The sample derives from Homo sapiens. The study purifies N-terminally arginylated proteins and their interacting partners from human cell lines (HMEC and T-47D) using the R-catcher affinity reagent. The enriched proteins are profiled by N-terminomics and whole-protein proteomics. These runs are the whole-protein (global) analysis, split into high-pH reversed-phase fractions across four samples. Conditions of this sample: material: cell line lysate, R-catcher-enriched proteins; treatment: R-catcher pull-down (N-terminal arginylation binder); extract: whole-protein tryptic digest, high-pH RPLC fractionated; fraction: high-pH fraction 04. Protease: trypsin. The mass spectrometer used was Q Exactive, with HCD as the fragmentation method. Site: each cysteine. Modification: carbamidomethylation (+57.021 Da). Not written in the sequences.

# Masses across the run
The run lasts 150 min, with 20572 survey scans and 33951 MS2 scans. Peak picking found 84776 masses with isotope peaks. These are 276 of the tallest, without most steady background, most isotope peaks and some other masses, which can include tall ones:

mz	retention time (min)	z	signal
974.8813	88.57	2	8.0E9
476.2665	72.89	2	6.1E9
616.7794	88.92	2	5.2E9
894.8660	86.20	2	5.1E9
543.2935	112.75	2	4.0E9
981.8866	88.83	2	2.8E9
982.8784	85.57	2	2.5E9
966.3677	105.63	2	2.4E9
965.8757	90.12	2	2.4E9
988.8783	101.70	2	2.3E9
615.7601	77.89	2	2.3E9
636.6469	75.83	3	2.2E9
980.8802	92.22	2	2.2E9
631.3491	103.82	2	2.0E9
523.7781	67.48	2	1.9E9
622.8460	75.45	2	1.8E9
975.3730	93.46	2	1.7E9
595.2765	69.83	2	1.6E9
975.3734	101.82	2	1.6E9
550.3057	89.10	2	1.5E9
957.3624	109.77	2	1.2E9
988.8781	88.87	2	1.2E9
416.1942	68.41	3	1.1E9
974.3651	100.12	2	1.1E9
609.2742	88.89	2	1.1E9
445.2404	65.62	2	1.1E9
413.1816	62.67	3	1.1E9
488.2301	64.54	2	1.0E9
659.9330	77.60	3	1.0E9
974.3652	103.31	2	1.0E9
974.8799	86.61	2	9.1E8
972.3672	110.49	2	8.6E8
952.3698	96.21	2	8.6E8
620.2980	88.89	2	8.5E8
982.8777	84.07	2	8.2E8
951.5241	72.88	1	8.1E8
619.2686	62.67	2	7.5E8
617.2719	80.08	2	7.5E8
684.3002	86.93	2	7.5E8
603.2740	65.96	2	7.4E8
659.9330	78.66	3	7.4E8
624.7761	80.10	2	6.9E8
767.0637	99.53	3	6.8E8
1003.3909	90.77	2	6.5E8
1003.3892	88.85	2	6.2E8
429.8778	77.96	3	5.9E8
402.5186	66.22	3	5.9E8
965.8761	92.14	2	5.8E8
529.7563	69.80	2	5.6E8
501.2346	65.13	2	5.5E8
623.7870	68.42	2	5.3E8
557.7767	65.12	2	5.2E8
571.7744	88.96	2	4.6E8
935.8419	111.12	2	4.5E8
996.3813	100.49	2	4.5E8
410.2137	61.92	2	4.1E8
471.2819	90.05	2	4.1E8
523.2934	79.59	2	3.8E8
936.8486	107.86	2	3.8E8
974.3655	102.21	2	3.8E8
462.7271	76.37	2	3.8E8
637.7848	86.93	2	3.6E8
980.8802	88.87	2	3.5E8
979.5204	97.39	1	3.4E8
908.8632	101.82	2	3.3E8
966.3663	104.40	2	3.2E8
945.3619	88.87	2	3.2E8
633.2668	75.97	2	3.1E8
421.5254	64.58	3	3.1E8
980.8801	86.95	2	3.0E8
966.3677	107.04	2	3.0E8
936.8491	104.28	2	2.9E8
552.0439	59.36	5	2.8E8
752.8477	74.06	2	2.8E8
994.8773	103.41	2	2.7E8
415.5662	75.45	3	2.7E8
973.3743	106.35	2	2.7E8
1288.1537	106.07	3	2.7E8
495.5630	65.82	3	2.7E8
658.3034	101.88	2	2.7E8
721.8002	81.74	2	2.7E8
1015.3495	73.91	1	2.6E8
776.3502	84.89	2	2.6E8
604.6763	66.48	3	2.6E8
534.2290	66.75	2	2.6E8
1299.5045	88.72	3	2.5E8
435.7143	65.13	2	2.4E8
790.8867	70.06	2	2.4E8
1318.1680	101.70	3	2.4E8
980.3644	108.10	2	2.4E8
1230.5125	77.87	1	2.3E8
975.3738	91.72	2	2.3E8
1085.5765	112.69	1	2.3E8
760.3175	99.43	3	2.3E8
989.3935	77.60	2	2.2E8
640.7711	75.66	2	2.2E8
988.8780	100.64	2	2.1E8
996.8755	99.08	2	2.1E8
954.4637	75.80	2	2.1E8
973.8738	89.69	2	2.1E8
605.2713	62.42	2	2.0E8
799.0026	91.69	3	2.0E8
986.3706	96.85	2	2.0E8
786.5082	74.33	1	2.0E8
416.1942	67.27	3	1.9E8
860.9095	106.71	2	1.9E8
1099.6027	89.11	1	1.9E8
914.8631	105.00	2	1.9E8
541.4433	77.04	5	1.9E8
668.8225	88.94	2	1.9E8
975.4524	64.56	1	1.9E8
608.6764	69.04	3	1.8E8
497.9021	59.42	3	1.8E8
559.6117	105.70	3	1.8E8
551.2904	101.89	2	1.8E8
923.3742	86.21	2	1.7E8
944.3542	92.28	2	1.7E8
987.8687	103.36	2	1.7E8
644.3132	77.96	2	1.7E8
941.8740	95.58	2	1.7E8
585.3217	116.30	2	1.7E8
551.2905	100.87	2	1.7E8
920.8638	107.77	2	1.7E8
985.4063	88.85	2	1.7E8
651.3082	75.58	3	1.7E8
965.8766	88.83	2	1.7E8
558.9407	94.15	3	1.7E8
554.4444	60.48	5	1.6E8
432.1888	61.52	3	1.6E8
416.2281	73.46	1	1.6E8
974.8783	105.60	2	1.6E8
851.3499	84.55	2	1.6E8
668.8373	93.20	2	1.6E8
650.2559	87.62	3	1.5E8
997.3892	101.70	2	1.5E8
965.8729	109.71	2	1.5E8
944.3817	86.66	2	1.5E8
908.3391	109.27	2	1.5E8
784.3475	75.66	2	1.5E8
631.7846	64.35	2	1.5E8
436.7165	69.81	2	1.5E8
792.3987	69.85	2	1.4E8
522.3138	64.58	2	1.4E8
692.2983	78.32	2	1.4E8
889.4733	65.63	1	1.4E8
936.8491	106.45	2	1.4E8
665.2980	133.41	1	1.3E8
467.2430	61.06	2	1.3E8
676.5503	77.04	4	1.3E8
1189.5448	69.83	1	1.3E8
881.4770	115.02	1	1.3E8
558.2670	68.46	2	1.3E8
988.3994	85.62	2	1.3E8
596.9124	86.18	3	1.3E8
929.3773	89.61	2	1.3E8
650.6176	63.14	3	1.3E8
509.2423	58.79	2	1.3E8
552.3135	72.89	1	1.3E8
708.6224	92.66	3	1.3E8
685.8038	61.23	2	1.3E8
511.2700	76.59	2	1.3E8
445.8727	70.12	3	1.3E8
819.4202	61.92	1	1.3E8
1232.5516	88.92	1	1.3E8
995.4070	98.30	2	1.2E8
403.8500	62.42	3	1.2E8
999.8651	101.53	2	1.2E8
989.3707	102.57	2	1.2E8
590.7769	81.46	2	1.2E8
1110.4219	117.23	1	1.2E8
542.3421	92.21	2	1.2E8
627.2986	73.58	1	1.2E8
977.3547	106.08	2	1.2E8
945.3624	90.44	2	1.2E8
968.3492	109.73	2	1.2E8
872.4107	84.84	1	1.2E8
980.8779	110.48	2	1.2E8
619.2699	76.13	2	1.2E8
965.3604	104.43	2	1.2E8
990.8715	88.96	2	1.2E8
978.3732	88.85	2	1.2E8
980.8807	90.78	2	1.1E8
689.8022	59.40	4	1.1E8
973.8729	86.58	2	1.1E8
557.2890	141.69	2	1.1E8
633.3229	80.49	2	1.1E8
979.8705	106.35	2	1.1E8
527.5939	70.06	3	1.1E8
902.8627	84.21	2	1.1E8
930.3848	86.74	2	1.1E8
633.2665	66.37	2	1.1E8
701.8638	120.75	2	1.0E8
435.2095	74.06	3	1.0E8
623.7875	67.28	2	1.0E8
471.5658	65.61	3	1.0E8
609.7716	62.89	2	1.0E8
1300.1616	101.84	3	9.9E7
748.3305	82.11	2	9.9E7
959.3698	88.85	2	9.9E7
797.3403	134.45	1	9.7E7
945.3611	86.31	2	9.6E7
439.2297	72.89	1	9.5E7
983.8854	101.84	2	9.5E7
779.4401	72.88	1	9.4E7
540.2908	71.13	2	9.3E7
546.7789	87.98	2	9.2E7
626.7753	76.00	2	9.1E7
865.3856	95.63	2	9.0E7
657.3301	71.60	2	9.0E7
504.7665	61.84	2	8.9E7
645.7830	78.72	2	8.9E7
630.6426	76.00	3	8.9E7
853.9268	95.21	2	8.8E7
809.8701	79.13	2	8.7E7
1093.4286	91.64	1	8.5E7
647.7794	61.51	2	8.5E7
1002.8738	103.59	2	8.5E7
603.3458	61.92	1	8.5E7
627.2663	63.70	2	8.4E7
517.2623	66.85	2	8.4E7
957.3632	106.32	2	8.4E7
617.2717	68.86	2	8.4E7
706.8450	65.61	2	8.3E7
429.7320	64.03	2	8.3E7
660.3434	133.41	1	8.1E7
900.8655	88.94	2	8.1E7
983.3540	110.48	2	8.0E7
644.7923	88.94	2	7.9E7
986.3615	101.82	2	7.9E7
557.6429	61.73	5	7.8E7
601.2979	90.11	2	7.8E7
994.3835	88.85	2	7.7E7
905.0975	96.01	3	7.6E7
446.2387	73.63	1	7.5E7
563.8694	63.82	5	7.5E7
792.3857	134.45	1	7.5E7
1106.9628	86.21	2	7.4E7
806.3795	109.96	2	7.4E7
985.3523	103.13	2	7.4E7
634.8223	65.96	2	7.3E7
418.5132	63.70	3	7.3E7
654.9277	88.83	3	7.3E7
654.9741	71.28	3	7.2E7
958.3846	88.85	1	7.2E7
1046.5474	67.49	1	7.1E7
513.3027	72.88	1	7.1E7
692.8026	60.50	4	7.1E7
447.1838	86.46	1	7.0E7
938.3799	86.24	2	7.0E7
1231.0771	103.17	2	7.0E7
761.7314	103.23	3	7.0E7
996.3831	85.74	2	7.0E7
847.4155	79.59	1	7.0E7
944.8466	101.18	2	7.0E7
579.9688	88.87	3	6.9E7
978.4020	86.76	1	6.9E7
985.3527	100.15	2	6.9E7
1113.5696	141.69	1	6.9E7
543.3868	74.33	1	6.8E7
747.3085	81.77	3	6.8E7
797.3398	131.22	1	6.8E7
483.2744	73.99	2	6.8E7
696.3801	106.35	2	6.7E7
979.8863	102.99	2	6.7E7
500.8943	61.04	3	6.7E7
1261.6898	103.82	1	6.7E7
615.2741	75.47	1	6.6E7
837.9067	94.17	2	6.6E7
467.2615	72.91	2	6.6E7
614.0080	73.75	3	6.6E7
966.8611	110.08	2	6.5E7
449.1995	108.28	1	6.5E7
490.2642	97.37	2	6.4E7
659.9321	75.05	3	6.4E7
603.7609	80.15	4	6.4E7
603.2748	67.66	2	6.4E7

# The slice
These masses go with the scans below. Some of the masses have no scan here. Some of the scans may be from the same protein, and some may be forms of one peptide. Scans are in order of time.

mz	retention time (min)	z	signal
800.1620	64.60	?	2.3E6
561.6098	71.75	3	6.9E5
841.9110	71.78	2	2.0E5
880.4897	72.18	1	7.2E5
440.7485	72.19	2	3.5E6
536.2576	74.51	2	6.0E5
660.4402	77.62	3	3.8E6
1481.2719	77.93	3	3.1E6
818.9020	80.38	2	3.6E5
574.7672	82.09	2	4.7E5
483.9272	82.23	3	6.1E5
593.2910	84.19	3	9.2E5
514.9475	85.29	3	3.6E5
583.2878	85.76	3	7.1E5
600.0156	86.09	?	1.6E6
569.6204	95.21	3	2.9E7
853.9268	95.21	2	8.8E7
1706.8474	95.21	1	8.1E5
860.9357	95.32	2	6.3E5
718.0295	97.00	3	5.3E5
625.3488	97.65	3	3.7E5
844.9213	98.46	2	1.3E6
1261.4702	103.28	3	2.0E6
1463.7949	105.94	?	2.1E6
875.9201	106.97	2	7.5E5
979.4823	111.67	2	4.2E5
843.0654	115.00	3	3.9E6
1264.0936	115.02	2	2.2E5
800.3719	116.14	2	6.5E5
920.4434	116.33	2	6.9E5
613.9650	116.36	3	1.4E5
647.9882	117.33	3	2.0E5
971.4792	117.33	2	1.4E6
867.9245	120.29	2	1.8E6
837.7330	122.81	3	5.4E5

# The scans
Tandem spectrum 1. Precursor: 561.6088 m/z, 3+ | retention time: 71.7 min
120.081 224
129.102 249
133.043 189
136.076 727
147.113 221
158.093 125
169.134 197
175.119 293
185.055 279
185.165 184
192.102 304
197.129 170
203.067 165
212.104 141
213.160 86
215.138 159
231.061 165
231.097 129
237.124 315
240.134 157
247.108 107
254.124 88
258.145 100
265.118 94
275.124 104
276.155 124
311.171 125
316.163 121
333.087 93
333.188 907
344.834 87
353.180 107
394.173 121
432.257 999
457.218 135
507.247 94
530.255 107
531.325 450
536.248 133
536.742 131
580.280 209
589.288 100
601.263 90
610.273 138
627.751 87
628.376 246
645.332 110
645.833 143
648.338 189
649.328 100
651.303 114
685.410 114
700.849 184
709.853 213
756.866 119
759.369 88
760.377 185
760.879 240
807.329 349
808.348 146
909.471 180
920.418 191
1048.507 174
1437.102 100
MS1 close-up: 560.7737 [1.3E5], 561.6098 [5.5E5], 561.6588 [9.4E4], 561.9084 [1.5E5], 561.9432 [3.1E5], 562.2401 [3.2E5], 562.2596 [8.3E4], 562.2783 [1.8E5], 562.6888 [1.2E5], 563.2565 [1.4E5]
Possible sequences:
1. YTELQKLGETDEEK: 99%
Source protein: Small ribosomal subunit protein mS23 (MRPS23, Q9Y3D9)
Explained peaks:
136.08 Y immonium
807.33 y7
237.12 a2
129.10 y1-H2O
760.88 y13++ isotope
147.11 y1
709.85 y12++
580.28 y10-NH3++
920.42 y8
760.38 y13++
700.85 y12-H2O++
1048.51 y9
645.83 y11++ isotope
276.16 y2
645.33 y11++
247.11 b2-H2O
258.15 y2-H2O
507.25 b4
265.12 b2

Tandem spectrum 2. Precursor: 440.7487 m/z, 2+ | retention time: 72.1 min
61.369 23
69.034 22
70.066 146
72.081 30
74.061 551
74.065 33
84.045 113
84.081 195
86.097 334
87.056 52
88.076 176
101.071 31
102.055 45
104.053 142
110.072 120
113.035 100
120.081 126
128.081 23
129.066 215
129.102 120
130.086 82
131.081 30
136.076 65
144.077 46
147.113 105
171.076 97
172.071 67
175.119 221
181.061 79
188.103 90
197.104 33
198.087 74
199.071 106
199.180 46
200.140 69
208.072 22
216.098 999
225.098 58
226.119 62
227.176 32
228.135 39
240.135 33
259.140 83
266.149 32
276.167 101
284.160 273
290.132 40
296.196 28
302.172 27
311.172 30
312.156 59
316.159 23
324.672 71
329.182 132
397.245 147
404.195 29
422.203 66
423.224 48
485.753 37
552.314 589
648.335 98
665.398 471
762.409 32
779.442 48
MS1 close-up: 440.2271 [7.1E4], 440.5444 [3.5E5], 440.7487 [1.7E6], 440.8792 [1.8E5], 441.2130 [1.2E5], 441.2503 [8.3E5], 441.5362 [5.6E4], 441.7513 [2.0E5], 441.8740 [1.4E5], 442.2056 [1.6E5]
Possible sequences:
1. TNIYKNK: 95%
Source protein: Chloride anion exchanger (SLC26A3, P40879)
Explained peaks:
216.10 b2
552.31 y4
74.06 a1
665.40 y5
86.10 L/I immonium
84.08 K-NH3 immonium
329.18 b3
129.10 y1-H2O
199.07 b2-NH3
147.11 y1
188.10 a2
130.09 y1-NH3
198.09 b2-H2O
200.14 int(NI-CO)
136.08 Y immonium
312.16 b3-NH3
87.06 N immonium
779.44 y6
228.14 int(NI)
762.41 y6-NH3
311.17 b3-H2O

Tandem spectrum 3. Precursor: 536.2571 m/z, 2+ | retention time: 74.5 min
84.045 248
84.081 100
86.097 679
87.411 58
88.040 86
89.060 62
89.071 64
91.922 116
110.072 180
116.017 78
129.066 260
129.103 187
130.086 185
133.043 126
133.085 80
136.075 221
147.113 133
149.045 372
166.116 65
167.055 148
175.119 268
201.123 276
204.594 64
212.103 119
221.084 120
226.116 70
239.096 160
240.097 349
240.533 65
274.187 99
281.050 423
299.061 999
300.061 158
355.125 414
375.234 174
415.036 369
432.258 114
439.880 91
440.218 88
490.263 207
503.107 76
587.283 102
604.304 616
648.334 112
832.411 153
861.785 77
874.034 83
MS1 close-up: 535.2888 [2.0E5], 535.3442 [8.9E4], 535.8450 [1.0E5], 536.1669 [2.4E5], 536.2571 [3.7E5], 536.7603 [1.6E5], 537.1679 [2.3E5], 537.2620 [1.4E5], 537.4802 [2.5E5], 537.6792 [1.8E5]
Possible sequences:
1. [-17.0265]-QQDINDTVR: 99%
Source protein: Transcription termination factor 4, mitochondrial (MTERF4, Q7Z6M4)
Explained peaks:
86.10 L/I immonium
604.30 y5
355.13 b3
240.10 b2
175.12 y1
84.05 a1
490.26 y4
375.23 y3
832.41 y7
212.10 a2
587.28 y5-NH3
274.19 y2
88.04 D immonium

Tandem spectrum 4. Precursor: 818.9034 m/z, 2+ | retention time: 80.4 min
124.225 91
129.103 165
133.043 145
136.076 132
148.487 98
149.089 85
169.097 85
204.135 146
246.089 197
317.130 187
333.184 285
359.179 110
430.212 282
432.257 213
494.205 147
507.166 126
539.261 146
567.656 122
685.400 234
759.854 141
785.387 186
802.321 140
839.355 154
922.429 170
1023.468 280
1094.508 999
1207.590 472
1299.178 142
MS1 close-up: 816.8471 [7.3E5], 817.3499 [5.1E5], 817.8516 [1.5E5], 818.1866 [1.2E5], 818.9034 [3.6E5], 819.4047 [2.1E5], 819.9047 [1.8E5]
Possible sequences:
1. GMGALIATNTTENSTR: 90%
Source protein: Putative Polycomb group protein ASXL2 (ASXL2, Q76L83)
Explained peaks:
1094.51 y10
1207.59 y11
430.21 b5
1023.47 y9
246.09 b3
317.13 b4
922.43 y8

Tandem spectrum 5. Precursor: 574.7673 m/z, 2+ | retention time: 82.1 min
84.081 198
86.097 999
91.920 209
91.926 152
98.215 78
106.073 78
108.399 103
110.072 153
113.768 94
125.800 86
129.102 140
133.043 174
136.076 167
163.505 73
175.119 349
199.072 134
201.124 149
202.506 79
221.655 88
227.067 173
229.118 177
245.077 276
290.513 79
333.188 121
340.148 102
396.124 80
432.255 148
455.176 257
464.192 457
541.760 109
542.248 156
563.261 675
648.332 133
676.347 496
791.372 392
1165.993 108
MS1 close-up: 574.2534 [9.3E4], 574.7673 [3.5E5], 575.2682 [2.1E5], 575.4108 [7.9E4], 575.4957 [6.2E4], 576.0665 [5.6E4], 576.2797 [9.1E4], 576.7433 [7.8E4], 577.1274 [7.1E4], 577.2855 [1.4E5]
Possible sequences:
1. EDLDIVCER: 99%
Source protein: DNA mismatch repair protein Mlh1 (MLH1, P40692)
Explained peaks:
86.10 L/I immonium
563.26 y4
676.35 y5
464.19 y3
791.37 y6
175.12 y1
245.08 b2
455.18 b4-H2O
229.12 int(DL)
133.04 C(cam) immonium
227.07 b2-H2O
201.12 int(DL-CO)
340.15 b3-H2O

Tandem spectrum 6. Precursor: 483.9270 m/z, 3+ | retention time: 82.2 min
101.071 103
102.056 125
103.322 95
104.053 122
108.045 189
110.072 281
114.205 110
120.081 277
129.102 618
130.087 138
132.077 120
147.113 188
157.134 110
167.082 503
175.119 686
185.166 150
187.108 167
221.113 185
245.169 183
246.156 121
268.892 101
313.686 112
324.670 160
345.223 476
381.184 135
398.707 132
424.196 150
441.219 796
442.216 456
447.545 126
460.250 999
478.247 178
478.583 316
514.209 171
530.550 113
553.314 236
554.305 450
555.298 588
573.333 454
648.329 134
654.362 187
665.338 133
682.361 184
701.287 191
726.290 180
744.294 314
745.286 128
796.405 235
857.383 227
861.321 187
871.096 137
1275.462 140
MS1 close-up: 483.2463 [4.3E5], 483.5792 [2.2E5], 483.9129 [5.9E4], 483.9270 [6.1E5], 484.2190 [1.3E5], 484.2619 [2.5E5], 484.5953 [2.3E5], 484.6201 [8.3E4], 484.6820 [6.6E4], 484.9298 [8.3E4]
Possible sequences:
1. [-17.0265]-QMKALVNQLHER: 99%
Source protein: Methylcrotonoyl-CoA carboxylase beta chain, mitochondrial (MCCC2, Q9HCC0)
Explained peaks:
441.22 y3
175.12 y1
555.30 b5
442.22 b4
554.31 y4
110.07 H immonium
796.41 y6
654.36 b6
221.11 y3++
682.36 y5
478.25 precursor-NH3+++
424.20 b4-H2O
665.34 y5-NH3
398.71 y6++
102.06 E immonium
104.05 M immonium
101.07 Q immonium

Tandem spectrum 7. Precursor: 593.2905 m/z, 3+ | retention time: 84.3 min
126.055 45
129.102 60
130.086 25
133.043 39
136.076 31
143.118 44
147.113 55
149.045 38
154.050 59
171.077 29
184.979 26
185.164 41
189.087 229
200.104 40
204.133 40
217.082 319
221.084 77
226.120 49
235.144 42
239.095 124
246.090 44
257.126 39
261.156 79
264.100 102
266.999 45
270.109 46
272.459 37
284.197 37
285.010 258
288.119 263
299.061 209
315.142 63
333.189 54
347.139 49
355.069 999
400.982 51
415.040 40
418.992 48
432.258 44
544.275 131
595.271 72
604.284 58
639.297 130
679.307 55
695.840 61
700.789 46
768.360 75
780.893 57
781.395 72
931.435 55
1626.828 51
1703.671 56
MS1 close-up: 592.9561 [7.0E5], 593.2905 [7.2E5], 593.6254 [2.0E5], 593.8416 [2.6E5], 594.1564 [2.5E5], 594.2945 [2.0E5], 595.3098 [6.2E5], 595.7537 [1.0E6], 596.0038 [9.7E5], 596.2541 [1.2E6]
Possible sequences:
1. SEAVIAQFYHSPADNK picked at isotope +1: 99%
Source protein: Sortilin-related receptor (SORL1, Q92673)
Explained peaks:
217.08 b2
288.12 b3
189.09 a2
544.28 y5
639.30 y11++
261.16 y2
768.36 y7
781.40 y14++ isotope
595.27 y10-NH3++
695.84 y12++
129.10 y1-H2O
780.89 y14++
931.44 y8
147.11 y1
270.11 b3-H2O
284.20 int(AVI)
136.08 Y immonium
130.09 y1-NH3

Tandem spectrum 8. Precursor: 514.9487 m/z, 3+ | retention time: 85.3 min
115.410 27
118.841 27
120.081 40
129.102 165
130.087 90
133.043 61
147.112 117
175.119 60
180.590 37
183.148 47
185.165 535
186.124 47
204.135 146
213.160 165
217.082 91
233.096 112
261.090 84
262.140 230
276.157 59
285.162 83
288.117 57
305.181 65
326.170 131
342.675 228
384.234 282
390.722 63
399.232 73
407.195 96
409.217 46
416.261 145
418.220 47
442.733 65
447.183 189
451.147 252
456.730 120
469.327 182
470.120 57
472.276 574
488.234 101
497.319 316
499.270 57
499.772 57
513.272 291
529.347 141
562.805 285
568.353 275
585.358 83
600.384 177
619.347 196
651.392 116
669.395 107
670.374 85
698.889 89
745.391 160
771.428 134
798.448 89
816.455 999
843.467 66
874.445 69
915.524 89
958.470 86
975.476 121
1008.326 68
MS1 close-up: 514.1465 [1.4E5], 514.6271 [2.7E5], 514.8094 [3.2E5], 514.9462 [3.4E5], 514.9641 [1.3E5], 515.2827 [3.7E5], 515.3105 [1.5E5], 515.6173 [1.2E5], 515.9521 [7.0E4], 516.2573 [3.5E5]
Possible sequences:
1. RLNLATECLPLDK: 99%
Source protein: tRNA methyltransferase 10 homolog C (TRMT10C, Q7L0Y3)
Explained peaks:
472.28 y4
497.32 b4
384.23 b3
568.35 b5
262.14 y2
129.10 y1-H2O
745.39 y6
326.17 int(PLD)
975.48 y8
147.11 y1
651.39 b6-H2O
669.40 b6
130.09 y1-NH3
798.45 b7
958.47 b8
585.36 y5
874.45 y7
390.72 b7-H2O++
133.04 C(cam) immonium

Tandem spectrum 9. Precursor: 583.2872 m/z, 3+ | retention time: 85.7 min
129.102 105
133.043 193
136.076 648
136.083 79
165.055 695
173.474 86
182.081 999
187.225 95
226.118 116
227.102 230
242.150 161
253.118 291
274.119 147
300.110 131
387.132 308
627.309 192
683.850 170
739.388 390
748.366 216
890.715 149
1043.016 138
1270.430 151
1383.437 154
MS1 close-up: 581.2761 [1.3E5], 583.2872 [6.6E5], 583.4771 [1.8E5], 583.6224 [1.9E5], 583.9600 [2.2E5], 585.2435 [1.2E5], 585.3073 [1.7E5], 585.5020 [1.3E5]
Possible sequences:
1. LQFHNVKPECLEAY: 90%
Source protein: Protein NipSnap homolog 2 (NIPSNAP2, O75323)
Explained peaks:
182.08 y1
136.08 Y immonium
739.39 b6
387.13 int(PEC)
253.12 y2
227.10 int(PE)
748.37 b12++
133.04 C(cam) immonium
627.31 b10++
683.85 b11++
242.15 b2

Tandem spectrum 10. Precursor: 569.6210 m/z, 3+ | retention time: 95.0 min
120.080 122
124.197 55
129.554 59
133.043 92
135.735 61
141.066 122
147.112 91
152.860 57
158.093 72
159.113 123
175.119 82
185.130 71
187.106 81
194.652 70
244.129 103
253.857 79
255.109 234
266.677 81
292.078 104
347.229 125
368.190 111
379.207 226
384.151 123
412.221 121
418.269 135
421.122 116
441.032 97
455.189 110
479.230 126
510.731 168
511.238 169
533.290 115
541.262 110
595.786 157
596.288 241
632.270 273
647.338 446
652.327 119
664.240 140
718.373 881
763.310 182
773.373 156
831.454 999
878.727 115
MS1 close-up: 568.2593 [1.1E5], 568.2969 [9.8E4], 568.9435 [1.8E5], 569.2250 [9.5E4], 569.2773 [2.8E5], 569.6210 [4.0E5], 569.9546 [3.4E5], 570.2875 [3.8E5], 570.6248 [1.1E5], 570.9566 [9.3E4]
Possible sequences:
1. VSGVECMIIANDATVK: 99%
Source protein: Methylcrotonoyl-CoA carboxylase beta chain, mitochondrial (MCCC2, Q9HCC0)
Explained peaks:
831.45 y8
718.37 y7
647.34 y6
632.27 b6
763.31 b7
418.27 y4
347.23 y3
159.11 a2
421.12 int(ECM)
533.29 y5
292.08 int(CM)
244.13 b3
133.04 C(cam) immonium
147.11 y1
187.11 b2
185.13 int(IA)

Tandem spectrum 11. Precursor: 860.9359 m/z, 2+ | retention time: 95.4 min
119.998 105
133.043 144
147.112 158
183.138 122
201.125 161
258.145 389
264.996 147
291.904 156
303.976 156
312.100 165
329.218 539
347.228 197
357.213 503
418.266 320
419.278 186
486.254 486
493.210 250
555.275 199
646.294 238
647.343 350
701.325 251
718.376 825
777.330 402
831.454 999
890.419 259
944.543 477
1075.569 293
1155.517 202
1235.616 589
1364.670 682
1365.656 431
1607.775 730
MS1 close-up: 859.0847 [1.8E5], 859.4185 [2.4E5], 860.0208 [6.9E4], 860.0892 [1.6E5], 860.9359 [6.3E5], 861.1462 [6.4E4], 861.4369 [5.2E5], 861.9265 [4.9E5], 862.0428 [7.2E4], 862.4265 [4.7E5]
Possible sequences: unknown

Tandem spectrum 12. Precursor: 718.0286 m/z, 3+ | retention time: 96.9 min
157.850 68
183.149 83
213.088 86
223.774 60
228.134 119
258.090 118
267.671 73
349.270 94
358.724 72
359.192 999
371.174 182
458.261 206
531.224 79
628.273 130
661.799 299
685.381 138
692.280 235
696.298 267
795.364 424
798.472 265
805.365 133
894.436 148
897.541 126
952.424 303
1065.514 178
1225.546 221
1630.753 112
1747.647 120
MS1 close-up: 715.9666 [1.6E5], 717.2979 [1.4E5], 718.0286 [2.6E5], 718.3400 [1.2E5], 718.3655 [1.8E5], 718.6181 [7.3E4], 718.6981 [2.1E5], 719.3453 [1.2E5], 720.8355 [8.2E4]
Possible sequences:
1. NESHDIVVSNCVINLVPDK: 90%
Source protein: Arsenite methyltransferase (AS3MT, Q9HBK9)
Explained peaks:
359.19 y3
795.36 b7
696.30 b6
798.47 y7
458.26 y4
894.44 b8
628.27 b11++
897.54 y8
228.13 int(IN)
213.09 int(PD)

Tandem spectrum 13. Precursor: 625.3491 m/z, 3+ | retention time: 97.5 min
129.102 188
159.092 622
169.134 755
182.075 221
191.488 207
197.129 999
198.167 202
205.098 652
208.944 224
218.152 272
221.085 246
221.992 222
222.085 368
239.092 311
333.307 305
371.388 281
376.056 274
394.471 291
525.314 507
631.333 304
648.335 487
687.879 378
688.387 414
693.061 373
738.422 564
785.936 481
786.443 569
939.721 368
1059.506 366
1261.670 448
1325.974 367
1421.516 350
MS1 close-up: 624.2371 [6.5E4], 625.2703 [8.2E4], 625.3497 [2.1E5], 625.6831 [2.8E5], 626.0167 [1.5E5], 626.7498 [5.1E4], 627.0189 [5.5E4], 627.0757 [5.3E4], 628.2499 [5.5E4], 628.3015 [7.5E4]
Possible sequences:
1. FGVPVIAD[-18.0106]GGIQNVGHIAK: 35%
Source protein: Inosine-5'-monophosphate dehydrogenase 2 (IMPDH2, P12268), if the peptide is right
Explained peaks:
205.10 b2
786.44 y16++ isotope
738.42 y7
525.31 y5
785.94 y16++
1261.67 y13
688.39 y14++ isotope
687.88 y14++
631.33 y13++
218.15 y2
129.10 y1-H2O

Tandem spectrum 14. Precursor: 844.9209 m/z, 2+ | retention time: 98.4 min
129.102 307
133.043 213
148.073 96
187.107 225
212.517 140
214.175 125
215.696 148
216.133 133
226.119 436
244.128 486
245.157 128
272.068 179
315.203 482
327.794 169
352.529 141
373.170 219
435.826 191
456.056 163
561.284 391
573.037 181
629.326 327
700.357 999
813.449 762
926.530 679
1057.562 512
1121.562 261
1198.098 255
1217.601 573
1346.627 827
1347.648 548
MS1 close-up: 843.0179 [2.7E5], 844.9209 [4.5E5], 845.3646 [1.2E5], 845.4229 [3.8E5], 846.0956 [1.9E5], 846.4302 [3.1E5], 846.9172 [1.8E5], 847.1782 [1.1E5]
Relative to scan 10, the neutral mass is about 18.01 Da lighter. The peaks in common include that scan's b2 and b3. Moved by the same mass: scan 10's y6 to 629.33, y7 to 700.36, y8 to 813.45.
Possible sequences:
1. VSGVECMIIAND[-18.0106]ATVK: 70%
2. VSGVECMIIANDAT[-18.0106]VK: 15%
The peaks do not settle the modification site.
Source protein: Methylcrotonoyl-CoA carboxylase beta chain, mitochondrial (MCCC2, Q9HCC0)
Explained peaks for the leading candidate:
700.36 y7
1346.63 y12
813.45 y8
926.53 y9
1217.60 y11
1057.56 y10
244.13 b3
226.12 b3-H2O
629.33 y6
129.10 y1-H2O
187.11 b2
373.17 int(SGVE)
133.04 C(cam) immonium
216.13 a3

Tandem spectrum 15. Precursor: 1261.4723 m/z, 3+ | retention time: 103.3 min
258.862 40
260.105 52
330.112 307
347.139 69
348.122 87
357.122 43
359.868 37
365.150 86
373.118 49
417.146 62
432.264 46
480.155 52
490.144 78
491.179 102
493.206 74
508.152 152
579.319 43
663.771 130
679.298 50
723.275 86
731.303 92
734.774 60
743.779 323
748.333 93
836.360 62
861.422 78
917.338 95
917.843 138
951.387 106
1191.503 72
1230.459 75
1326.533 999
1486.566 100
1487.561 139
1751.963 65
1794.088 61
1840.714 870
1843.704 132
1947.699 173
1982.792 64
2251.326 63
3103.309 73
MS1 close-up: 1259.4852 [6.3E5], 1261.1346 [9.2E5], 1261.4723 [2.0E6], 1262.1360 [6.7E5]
Possible sequences: no peptide assigned

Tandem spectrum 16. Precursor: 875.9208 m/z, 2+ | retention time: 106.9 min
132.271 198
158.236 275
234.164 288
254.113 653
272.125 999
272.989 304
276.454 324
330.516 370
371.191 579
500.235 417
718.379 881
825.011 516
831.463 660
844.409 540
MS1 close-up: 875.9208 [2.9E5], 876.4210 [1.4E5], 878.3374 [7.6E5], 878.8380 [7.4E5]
Possible sequences:
1. [+27.9949]-VSGVECM[+15.9949]IIANDATVK: 40%
Source protein: Methylcrotonoyl-CoA carboxylase beta chain, mitochondrial (MCCC2, Q9HCC0), if the peptide is right
Explained peaks:
272.13 b3
718.38 y7
831.46 y8
254.11 b3-H2O
371.19 b4
500.24 b5

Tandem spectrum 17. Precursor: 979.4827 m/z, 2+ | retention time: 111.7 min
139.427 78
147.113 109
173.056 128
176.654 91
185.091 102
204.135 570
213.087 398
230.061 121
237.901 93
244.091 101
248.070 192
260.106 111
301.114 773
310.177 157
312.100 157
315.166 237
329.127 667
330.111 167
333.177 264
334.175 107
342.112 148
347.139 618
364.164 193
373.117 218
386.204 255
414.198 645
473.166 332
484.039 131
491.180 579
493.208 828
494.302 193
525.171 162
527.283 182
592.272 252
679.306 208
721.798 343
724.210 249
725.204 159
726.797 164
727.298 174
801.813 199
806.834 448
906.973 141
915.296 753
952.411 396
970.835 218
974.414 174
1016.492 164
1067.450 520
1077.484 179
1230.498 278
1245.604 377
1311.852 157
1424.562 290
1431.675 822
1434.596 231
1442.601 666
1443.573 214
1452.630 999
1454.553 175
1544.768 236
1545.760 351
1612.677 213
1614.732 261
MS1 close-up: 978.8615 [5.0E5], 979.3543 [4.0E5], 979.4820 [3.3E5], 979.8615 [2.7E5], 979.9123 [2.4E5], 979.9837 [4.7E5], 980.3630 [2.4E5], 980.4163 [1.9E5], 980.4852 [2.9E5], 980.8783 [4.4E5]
Possible sequences:
1. GDQLIWTQTYEEALYK: 99%
Source protein: Anterior gradient protein 2 homolog (AGR2, O95994)
Explained peaks:
1431.68 y11
301.11 b3
414.20 b4
1245.60 y10
1545.76 y12 isotope
386.20 a4
1544.77 y12
494.30 y4
527.28 b5
1016.49 y8
310.18 y2
173.06 b2
147.11 y1

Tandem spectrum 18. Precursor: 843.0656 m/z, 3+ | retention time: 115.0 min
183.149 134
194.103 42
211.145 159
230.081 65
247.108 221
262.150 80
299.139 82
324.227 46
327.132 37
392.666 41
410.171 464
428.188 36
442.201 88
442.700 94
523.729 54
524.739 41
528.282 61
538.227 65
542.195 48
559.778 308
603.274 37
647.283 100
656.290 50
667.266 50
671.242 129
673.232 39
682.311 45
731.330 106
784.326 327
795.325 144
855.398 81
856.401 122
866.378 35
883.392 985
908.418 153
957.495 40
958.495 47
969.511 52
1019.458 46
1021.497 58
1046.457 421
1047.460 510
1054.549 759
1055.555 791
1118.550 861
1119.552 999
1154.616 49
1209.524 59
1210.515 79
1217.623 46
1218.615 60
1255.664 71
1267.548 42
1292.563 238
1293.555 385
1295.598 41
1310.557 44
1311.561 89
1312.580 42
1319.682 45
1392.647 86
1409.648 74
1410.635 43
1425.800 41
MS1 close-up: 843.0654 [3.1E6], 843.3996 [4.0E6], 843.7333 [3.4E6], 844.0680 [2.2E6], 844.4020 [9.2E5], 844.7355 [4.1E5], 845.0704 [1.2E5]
Possible sequences:
1. HGW[+31.9898]EELVYYTVPLIQEM[+15.9949]ESR: 85%
Source protein: Protein NipSnap homolog 2 (NIPSNAP2, O75323)
Explained peaks:
1119.55 y9 isotope
883.39 b7
1118.55 y9
1055.56 y9-CH4SO isotope
1054.55 y9-CH4SO
1047.46 b8 isotope
1046.46 b8
784.33 b6
559.78 y9++
1292.56 b10-H2O
211.15 int(PL)
908.42 y7
795.33 y6
183.15 int(PL-CO)
671.24 b5
731.33 y6-CH4SO
442.70 b7++ isotope
442.20 b7++
299.14 int(YY-CO)
855.40 a7
262.15 y2
1409.65 b11
538.23 y4
1218.62 y10 isotope
1209.52 b9
1021.50 y8
523.73 b8++
667.27 y5
542.20 b4
958.50 y8-CH4SO isotope
1217.62 y10
324.23 int(PLI)
1310.56 b10
392.67 b6++
957.50 y8-CH4SO
327.13 int(YY)
603.27 y5-CH4SO

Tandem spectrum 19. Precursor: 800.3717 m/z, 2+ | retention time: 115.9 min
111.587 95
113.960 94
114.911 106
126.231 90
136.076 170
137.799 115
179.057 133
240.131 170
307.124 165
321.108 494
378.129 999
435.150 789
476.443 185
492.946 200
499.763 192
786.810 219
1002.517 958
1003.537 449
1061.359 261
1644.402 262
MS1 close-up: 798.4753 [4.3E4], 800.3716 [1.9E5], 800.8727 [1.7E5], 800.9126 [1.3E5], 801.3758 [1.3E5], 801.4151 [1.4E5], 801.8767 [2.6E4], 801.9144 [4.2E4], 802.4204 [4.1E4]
Possible sequences:
1. [+27.9949]-YEGGYPALTEVMNK: 40%
Source protein: Protein NipSnap homolog 2 (NIPSNAP2, O75323), if the peptide is right
Explained peaks:
378.13 b3
1002.52 y9
435.15 b4
321.11 b2
136.08 Y immonium

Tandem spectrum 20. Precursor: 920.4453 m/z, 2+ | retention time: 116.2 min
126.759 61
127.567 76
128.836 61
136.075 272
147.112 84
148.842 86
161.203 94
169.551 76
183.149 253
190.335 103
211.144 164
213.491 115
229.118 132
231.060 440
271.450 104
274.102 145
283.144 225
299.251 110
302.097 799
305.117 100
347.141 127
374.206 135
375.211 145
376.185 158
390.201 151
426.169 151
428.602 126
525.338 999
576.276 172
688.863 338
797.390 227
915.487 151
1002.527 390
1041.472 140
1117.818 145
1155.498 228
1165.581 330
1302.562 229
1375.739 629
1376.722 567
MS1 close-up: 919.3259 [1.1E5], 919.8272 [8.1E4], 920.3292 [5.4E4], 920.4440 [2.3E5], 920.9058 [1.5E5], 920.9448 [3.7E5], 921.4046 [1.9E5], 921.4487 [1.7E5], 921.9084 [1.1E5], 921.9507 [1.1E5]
Possible sequences:
1. DDAYPLYSDFQPPALK: 99%
Source protein: Progesterone receptor (PGR, P06401)
Explained peaks:
525.34 y5
302.10 b3
231.06 b2
1002.53 y9
1165.58 y10
136.08 Y immonium
183.15 int(PL-CO)
211.14 int(PL)
915.49 y8
274.10 a3
374.21 int(YPL)
147.11 y1

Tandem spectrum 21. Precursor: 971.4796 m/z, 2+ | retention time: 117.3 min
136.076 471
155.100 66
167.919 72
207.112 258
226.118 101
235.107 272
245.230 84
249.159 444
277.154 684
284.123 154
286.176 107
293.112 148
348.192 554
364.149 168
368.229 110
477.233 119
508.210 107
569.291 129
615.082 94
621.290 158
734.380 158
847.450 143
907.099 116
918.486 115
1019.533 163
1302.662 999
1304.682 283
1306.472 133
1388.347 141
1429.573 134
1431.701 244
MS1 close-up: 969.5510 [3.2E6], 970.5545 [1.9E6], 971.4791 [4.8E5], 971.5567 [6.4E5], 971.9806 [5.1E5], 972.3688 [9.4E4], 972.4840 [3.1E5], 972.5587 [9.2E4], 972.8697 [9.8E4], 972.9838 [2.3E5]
Possible sequences:
1. LYAYEPADTALLLDN[+0.9840]MK: 90%
Source protein: Anterior gradient protein 2 homolog (AGR2, O95994)
Explained peaks:
1302.66 y12
277.15 b2
348.19 b3
136.08 Y immonium
249.16 a2
235.11 int(YA)
207.11 int(YA-CO)
1431.70 y13
364.15 int(AYE)
1019.53 y9
734.38 y6
621.29 y5
284.12 int(PAD)
293.11 int(YE)
847.45 y7
569.29 int(PADTAL)
918.49 y8
508.21 y4
286.18 int(TAL)

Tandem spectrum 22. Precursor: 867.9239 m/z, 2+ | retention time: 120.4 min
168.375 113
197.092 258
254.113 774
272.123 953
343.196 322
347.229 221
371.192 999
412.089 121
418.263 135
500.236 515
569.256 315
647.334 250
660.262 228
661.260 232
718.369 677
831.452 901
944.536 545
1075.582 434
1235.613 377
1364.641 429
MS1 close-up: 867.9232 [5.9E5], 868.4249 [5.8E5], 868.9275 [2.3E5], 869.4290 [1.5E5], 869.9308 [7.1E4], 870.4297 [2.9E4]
Against scan 10, the neutral mass is about 27.99 Da heavier. Recurring here: that scan's y3, y4, y6, y7 and y8. Moved by the same mass: scan 10's b3 to 272.12, b6 to 660.26.
Possible sequences:
1. [+27.9949]-VSGVECMIIANDATVK: 90%
Source protein: Methylcrotonoyl-CoA carboxylase beta chain, mitochondrial (MCCC2, Q9HCC0)
Explained peaks:
371.19 b4
272.12 b3
831.45 y8
254.11 b3-H2O
718.37 y7
944.54 y9
500.24 b5
1075.58 y10
1364.64 y12
1235.61 y11
343.20 a4
197.09 b2-H2O
647.33 y6
660.26 b6
347.23 y3
418.26 y4

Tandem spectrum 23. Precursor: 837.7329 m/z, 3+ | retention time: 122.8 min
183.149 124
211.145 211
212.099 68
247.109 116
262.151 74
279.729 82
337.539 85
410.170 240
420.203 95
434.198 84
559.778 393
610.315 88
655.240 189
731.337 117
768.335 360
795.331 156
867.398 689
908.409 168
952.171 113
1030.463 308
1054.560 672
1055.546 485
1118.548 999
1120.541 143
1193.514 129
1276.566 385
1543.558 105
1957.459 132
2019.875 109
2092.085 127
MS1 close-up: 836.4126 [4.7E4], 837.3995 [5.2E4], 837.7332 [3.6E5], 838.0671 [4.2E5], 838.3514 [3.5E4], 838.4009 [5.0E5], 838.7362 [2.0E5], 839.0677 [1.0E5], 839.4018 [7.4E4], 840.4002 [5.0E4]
Possible sequences:
1. HGW[+15.9949]EELVYYTVPLIQEM[+15.9949]ESR: 35%
2. H[+15.9949]GWEELVYYTVPLIQEM[+15.9949]ESR: 5%
The peaks do not settle the modification site.
Source protein: Protein NipSnap homolog 2 (NIPSNAP2, O75323), if the peptide is right
Explained peaks for the leading candidate:
1118.55 y9
867.40 b7
559.78 y9++
1276.57 b10-H2O
768.34 b6
1030.46 b8
211.15 int(PL)
655.24 b5
908.41 y7
795.33 y6
1193.51 b9
183.15 int(PL-CO)
434.20 b7++
262.15 y2

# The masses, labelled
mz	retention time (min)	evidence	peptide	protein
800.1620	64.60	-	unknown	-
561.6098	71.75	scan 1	YTELQKLGETDEEK	MRPS23
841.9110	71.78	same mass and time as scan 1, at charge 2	YTELQKLGETDEEK	MRPS23
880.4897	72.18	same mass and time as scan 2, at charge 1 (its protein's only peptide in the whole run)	TNIYKNK	SLC26A3 (rests on one peptide)
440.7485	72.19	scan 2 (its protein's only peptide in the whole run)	TNIYKNK	SLC26A3 (rests on one peptide)
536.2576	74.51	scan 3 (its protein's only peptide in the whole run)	[-17.0265]-QQDINDTVR	MTERF4 (rests on one peptide)
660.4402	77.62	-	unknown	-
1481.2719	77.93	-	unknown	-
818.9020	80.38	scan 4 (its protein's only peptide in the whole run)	GMGALIATNTTENSTR	ASXL2 (rests on one peptide)
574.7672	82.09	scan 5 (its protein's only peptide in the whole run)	EDLDIVCER	MLH1 (rests on one peptide)
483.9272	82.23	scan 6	[-17.0265]-QMKALVNQLHER	MCCC2
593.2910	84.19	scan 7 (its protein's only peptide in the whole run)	SEAVIAQFYHSPADNK picked at isotope +1	SORL1 (rests on one peptide)
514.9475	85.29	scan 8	RLNLATECLPLDK	TRMT10C
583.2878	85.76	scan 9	LQFHNVKPECLEAY	NIPSNAP2
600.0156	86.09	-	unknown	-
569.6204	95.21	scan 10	VSGVECMIIANDATVK	MCCC2
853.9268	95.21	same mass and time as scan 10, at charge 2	VSGVECMIIANDATVK	MCCC2
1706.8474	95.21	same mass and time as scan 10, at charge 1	VSGVECMIIANDATVK	MCCC2
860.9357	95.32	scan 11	unknown	-
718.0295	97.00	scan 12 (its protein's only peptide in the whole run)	NESHDIVVSNCVINLVPDK	AS3MT (rests on one peptide)
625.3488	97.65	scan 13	FGVPVIAD[-18.0106]GGIQNVGHIAK (only a guess)	IMPDH2, if the peptide is right
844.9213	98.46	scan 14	VSGVECMIIAND[-18.0106]ATVK (site uncertain)	MCCC2
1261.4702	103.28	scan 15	unknown	-
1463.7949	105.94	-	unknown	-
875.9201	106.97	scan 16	[+27.9949]-VSGVECM[+15.9949]IIANDATVK (only a guess)	MCCC2, if the peptide is right
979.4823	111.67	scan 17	GDQLIWTQTYEEALYK	AGR2
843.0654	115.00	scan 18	HGW[+31.9898]EELVYYTVPLIQEM[+15.9949]ESR	NIPSNAP2
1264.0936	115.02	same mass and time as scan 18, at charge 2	HGW[+31.9898]EELVYYTVPLIQEM[+15.9949]ESR	NIPSNAP2
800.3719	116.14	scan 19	[+27.9949]-YEGGYPALTEVMNK (only a guess)	NIPSNAP2, if the peptide is right
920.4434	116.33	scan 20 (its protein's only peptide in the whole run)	DDAYPLYSDFQPPALK	PGR (rests on one peptide)
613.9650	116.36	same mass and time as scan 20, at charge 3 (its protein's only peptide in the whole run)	DDAYPLYSDFQPPALK	PGR (rests on one peptide)
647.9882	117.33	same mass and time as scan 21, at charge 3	LYAYEPADTALLLDN[+0.9840]MK	AGR2
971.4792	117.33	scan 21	LYAYEPADTALLLDN[+0.9840]MK	AGR2
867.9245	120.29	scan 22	[+27.9949]-VSGVECMIIANDATVK	MCCC2
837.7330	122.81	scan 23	HGW[+15.9949]EELVYYTVPLIQEM[+15.9949]ESR (only a guess)	NIPSNAP2, if the peptide is right

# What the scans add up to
- Scans 6, 10, 14 and 22: 2 peptides of Methylcrotonoyl-CoA carboxylase beta chain, mitochondrial (MCCC2, Q9HCC0). These scans cover residues 48-59 and 126-141 of its 563 residues. Scan 16 may belong here too.
- Scans 9 and 18: 2 peptides of Protein NipSnap homolog 2 (NIPSNAP2, O75323). These scans cover residues 76-89 and 256-275 of its 286 residues. Scans 19 and 23 may belong here too.
- Scans 17 and 21: 2 peptides of Anterior gradient protein 2 homolog (AGR2, O95994). These scans cover residues 49-64 and 149-165 of its 175 residues.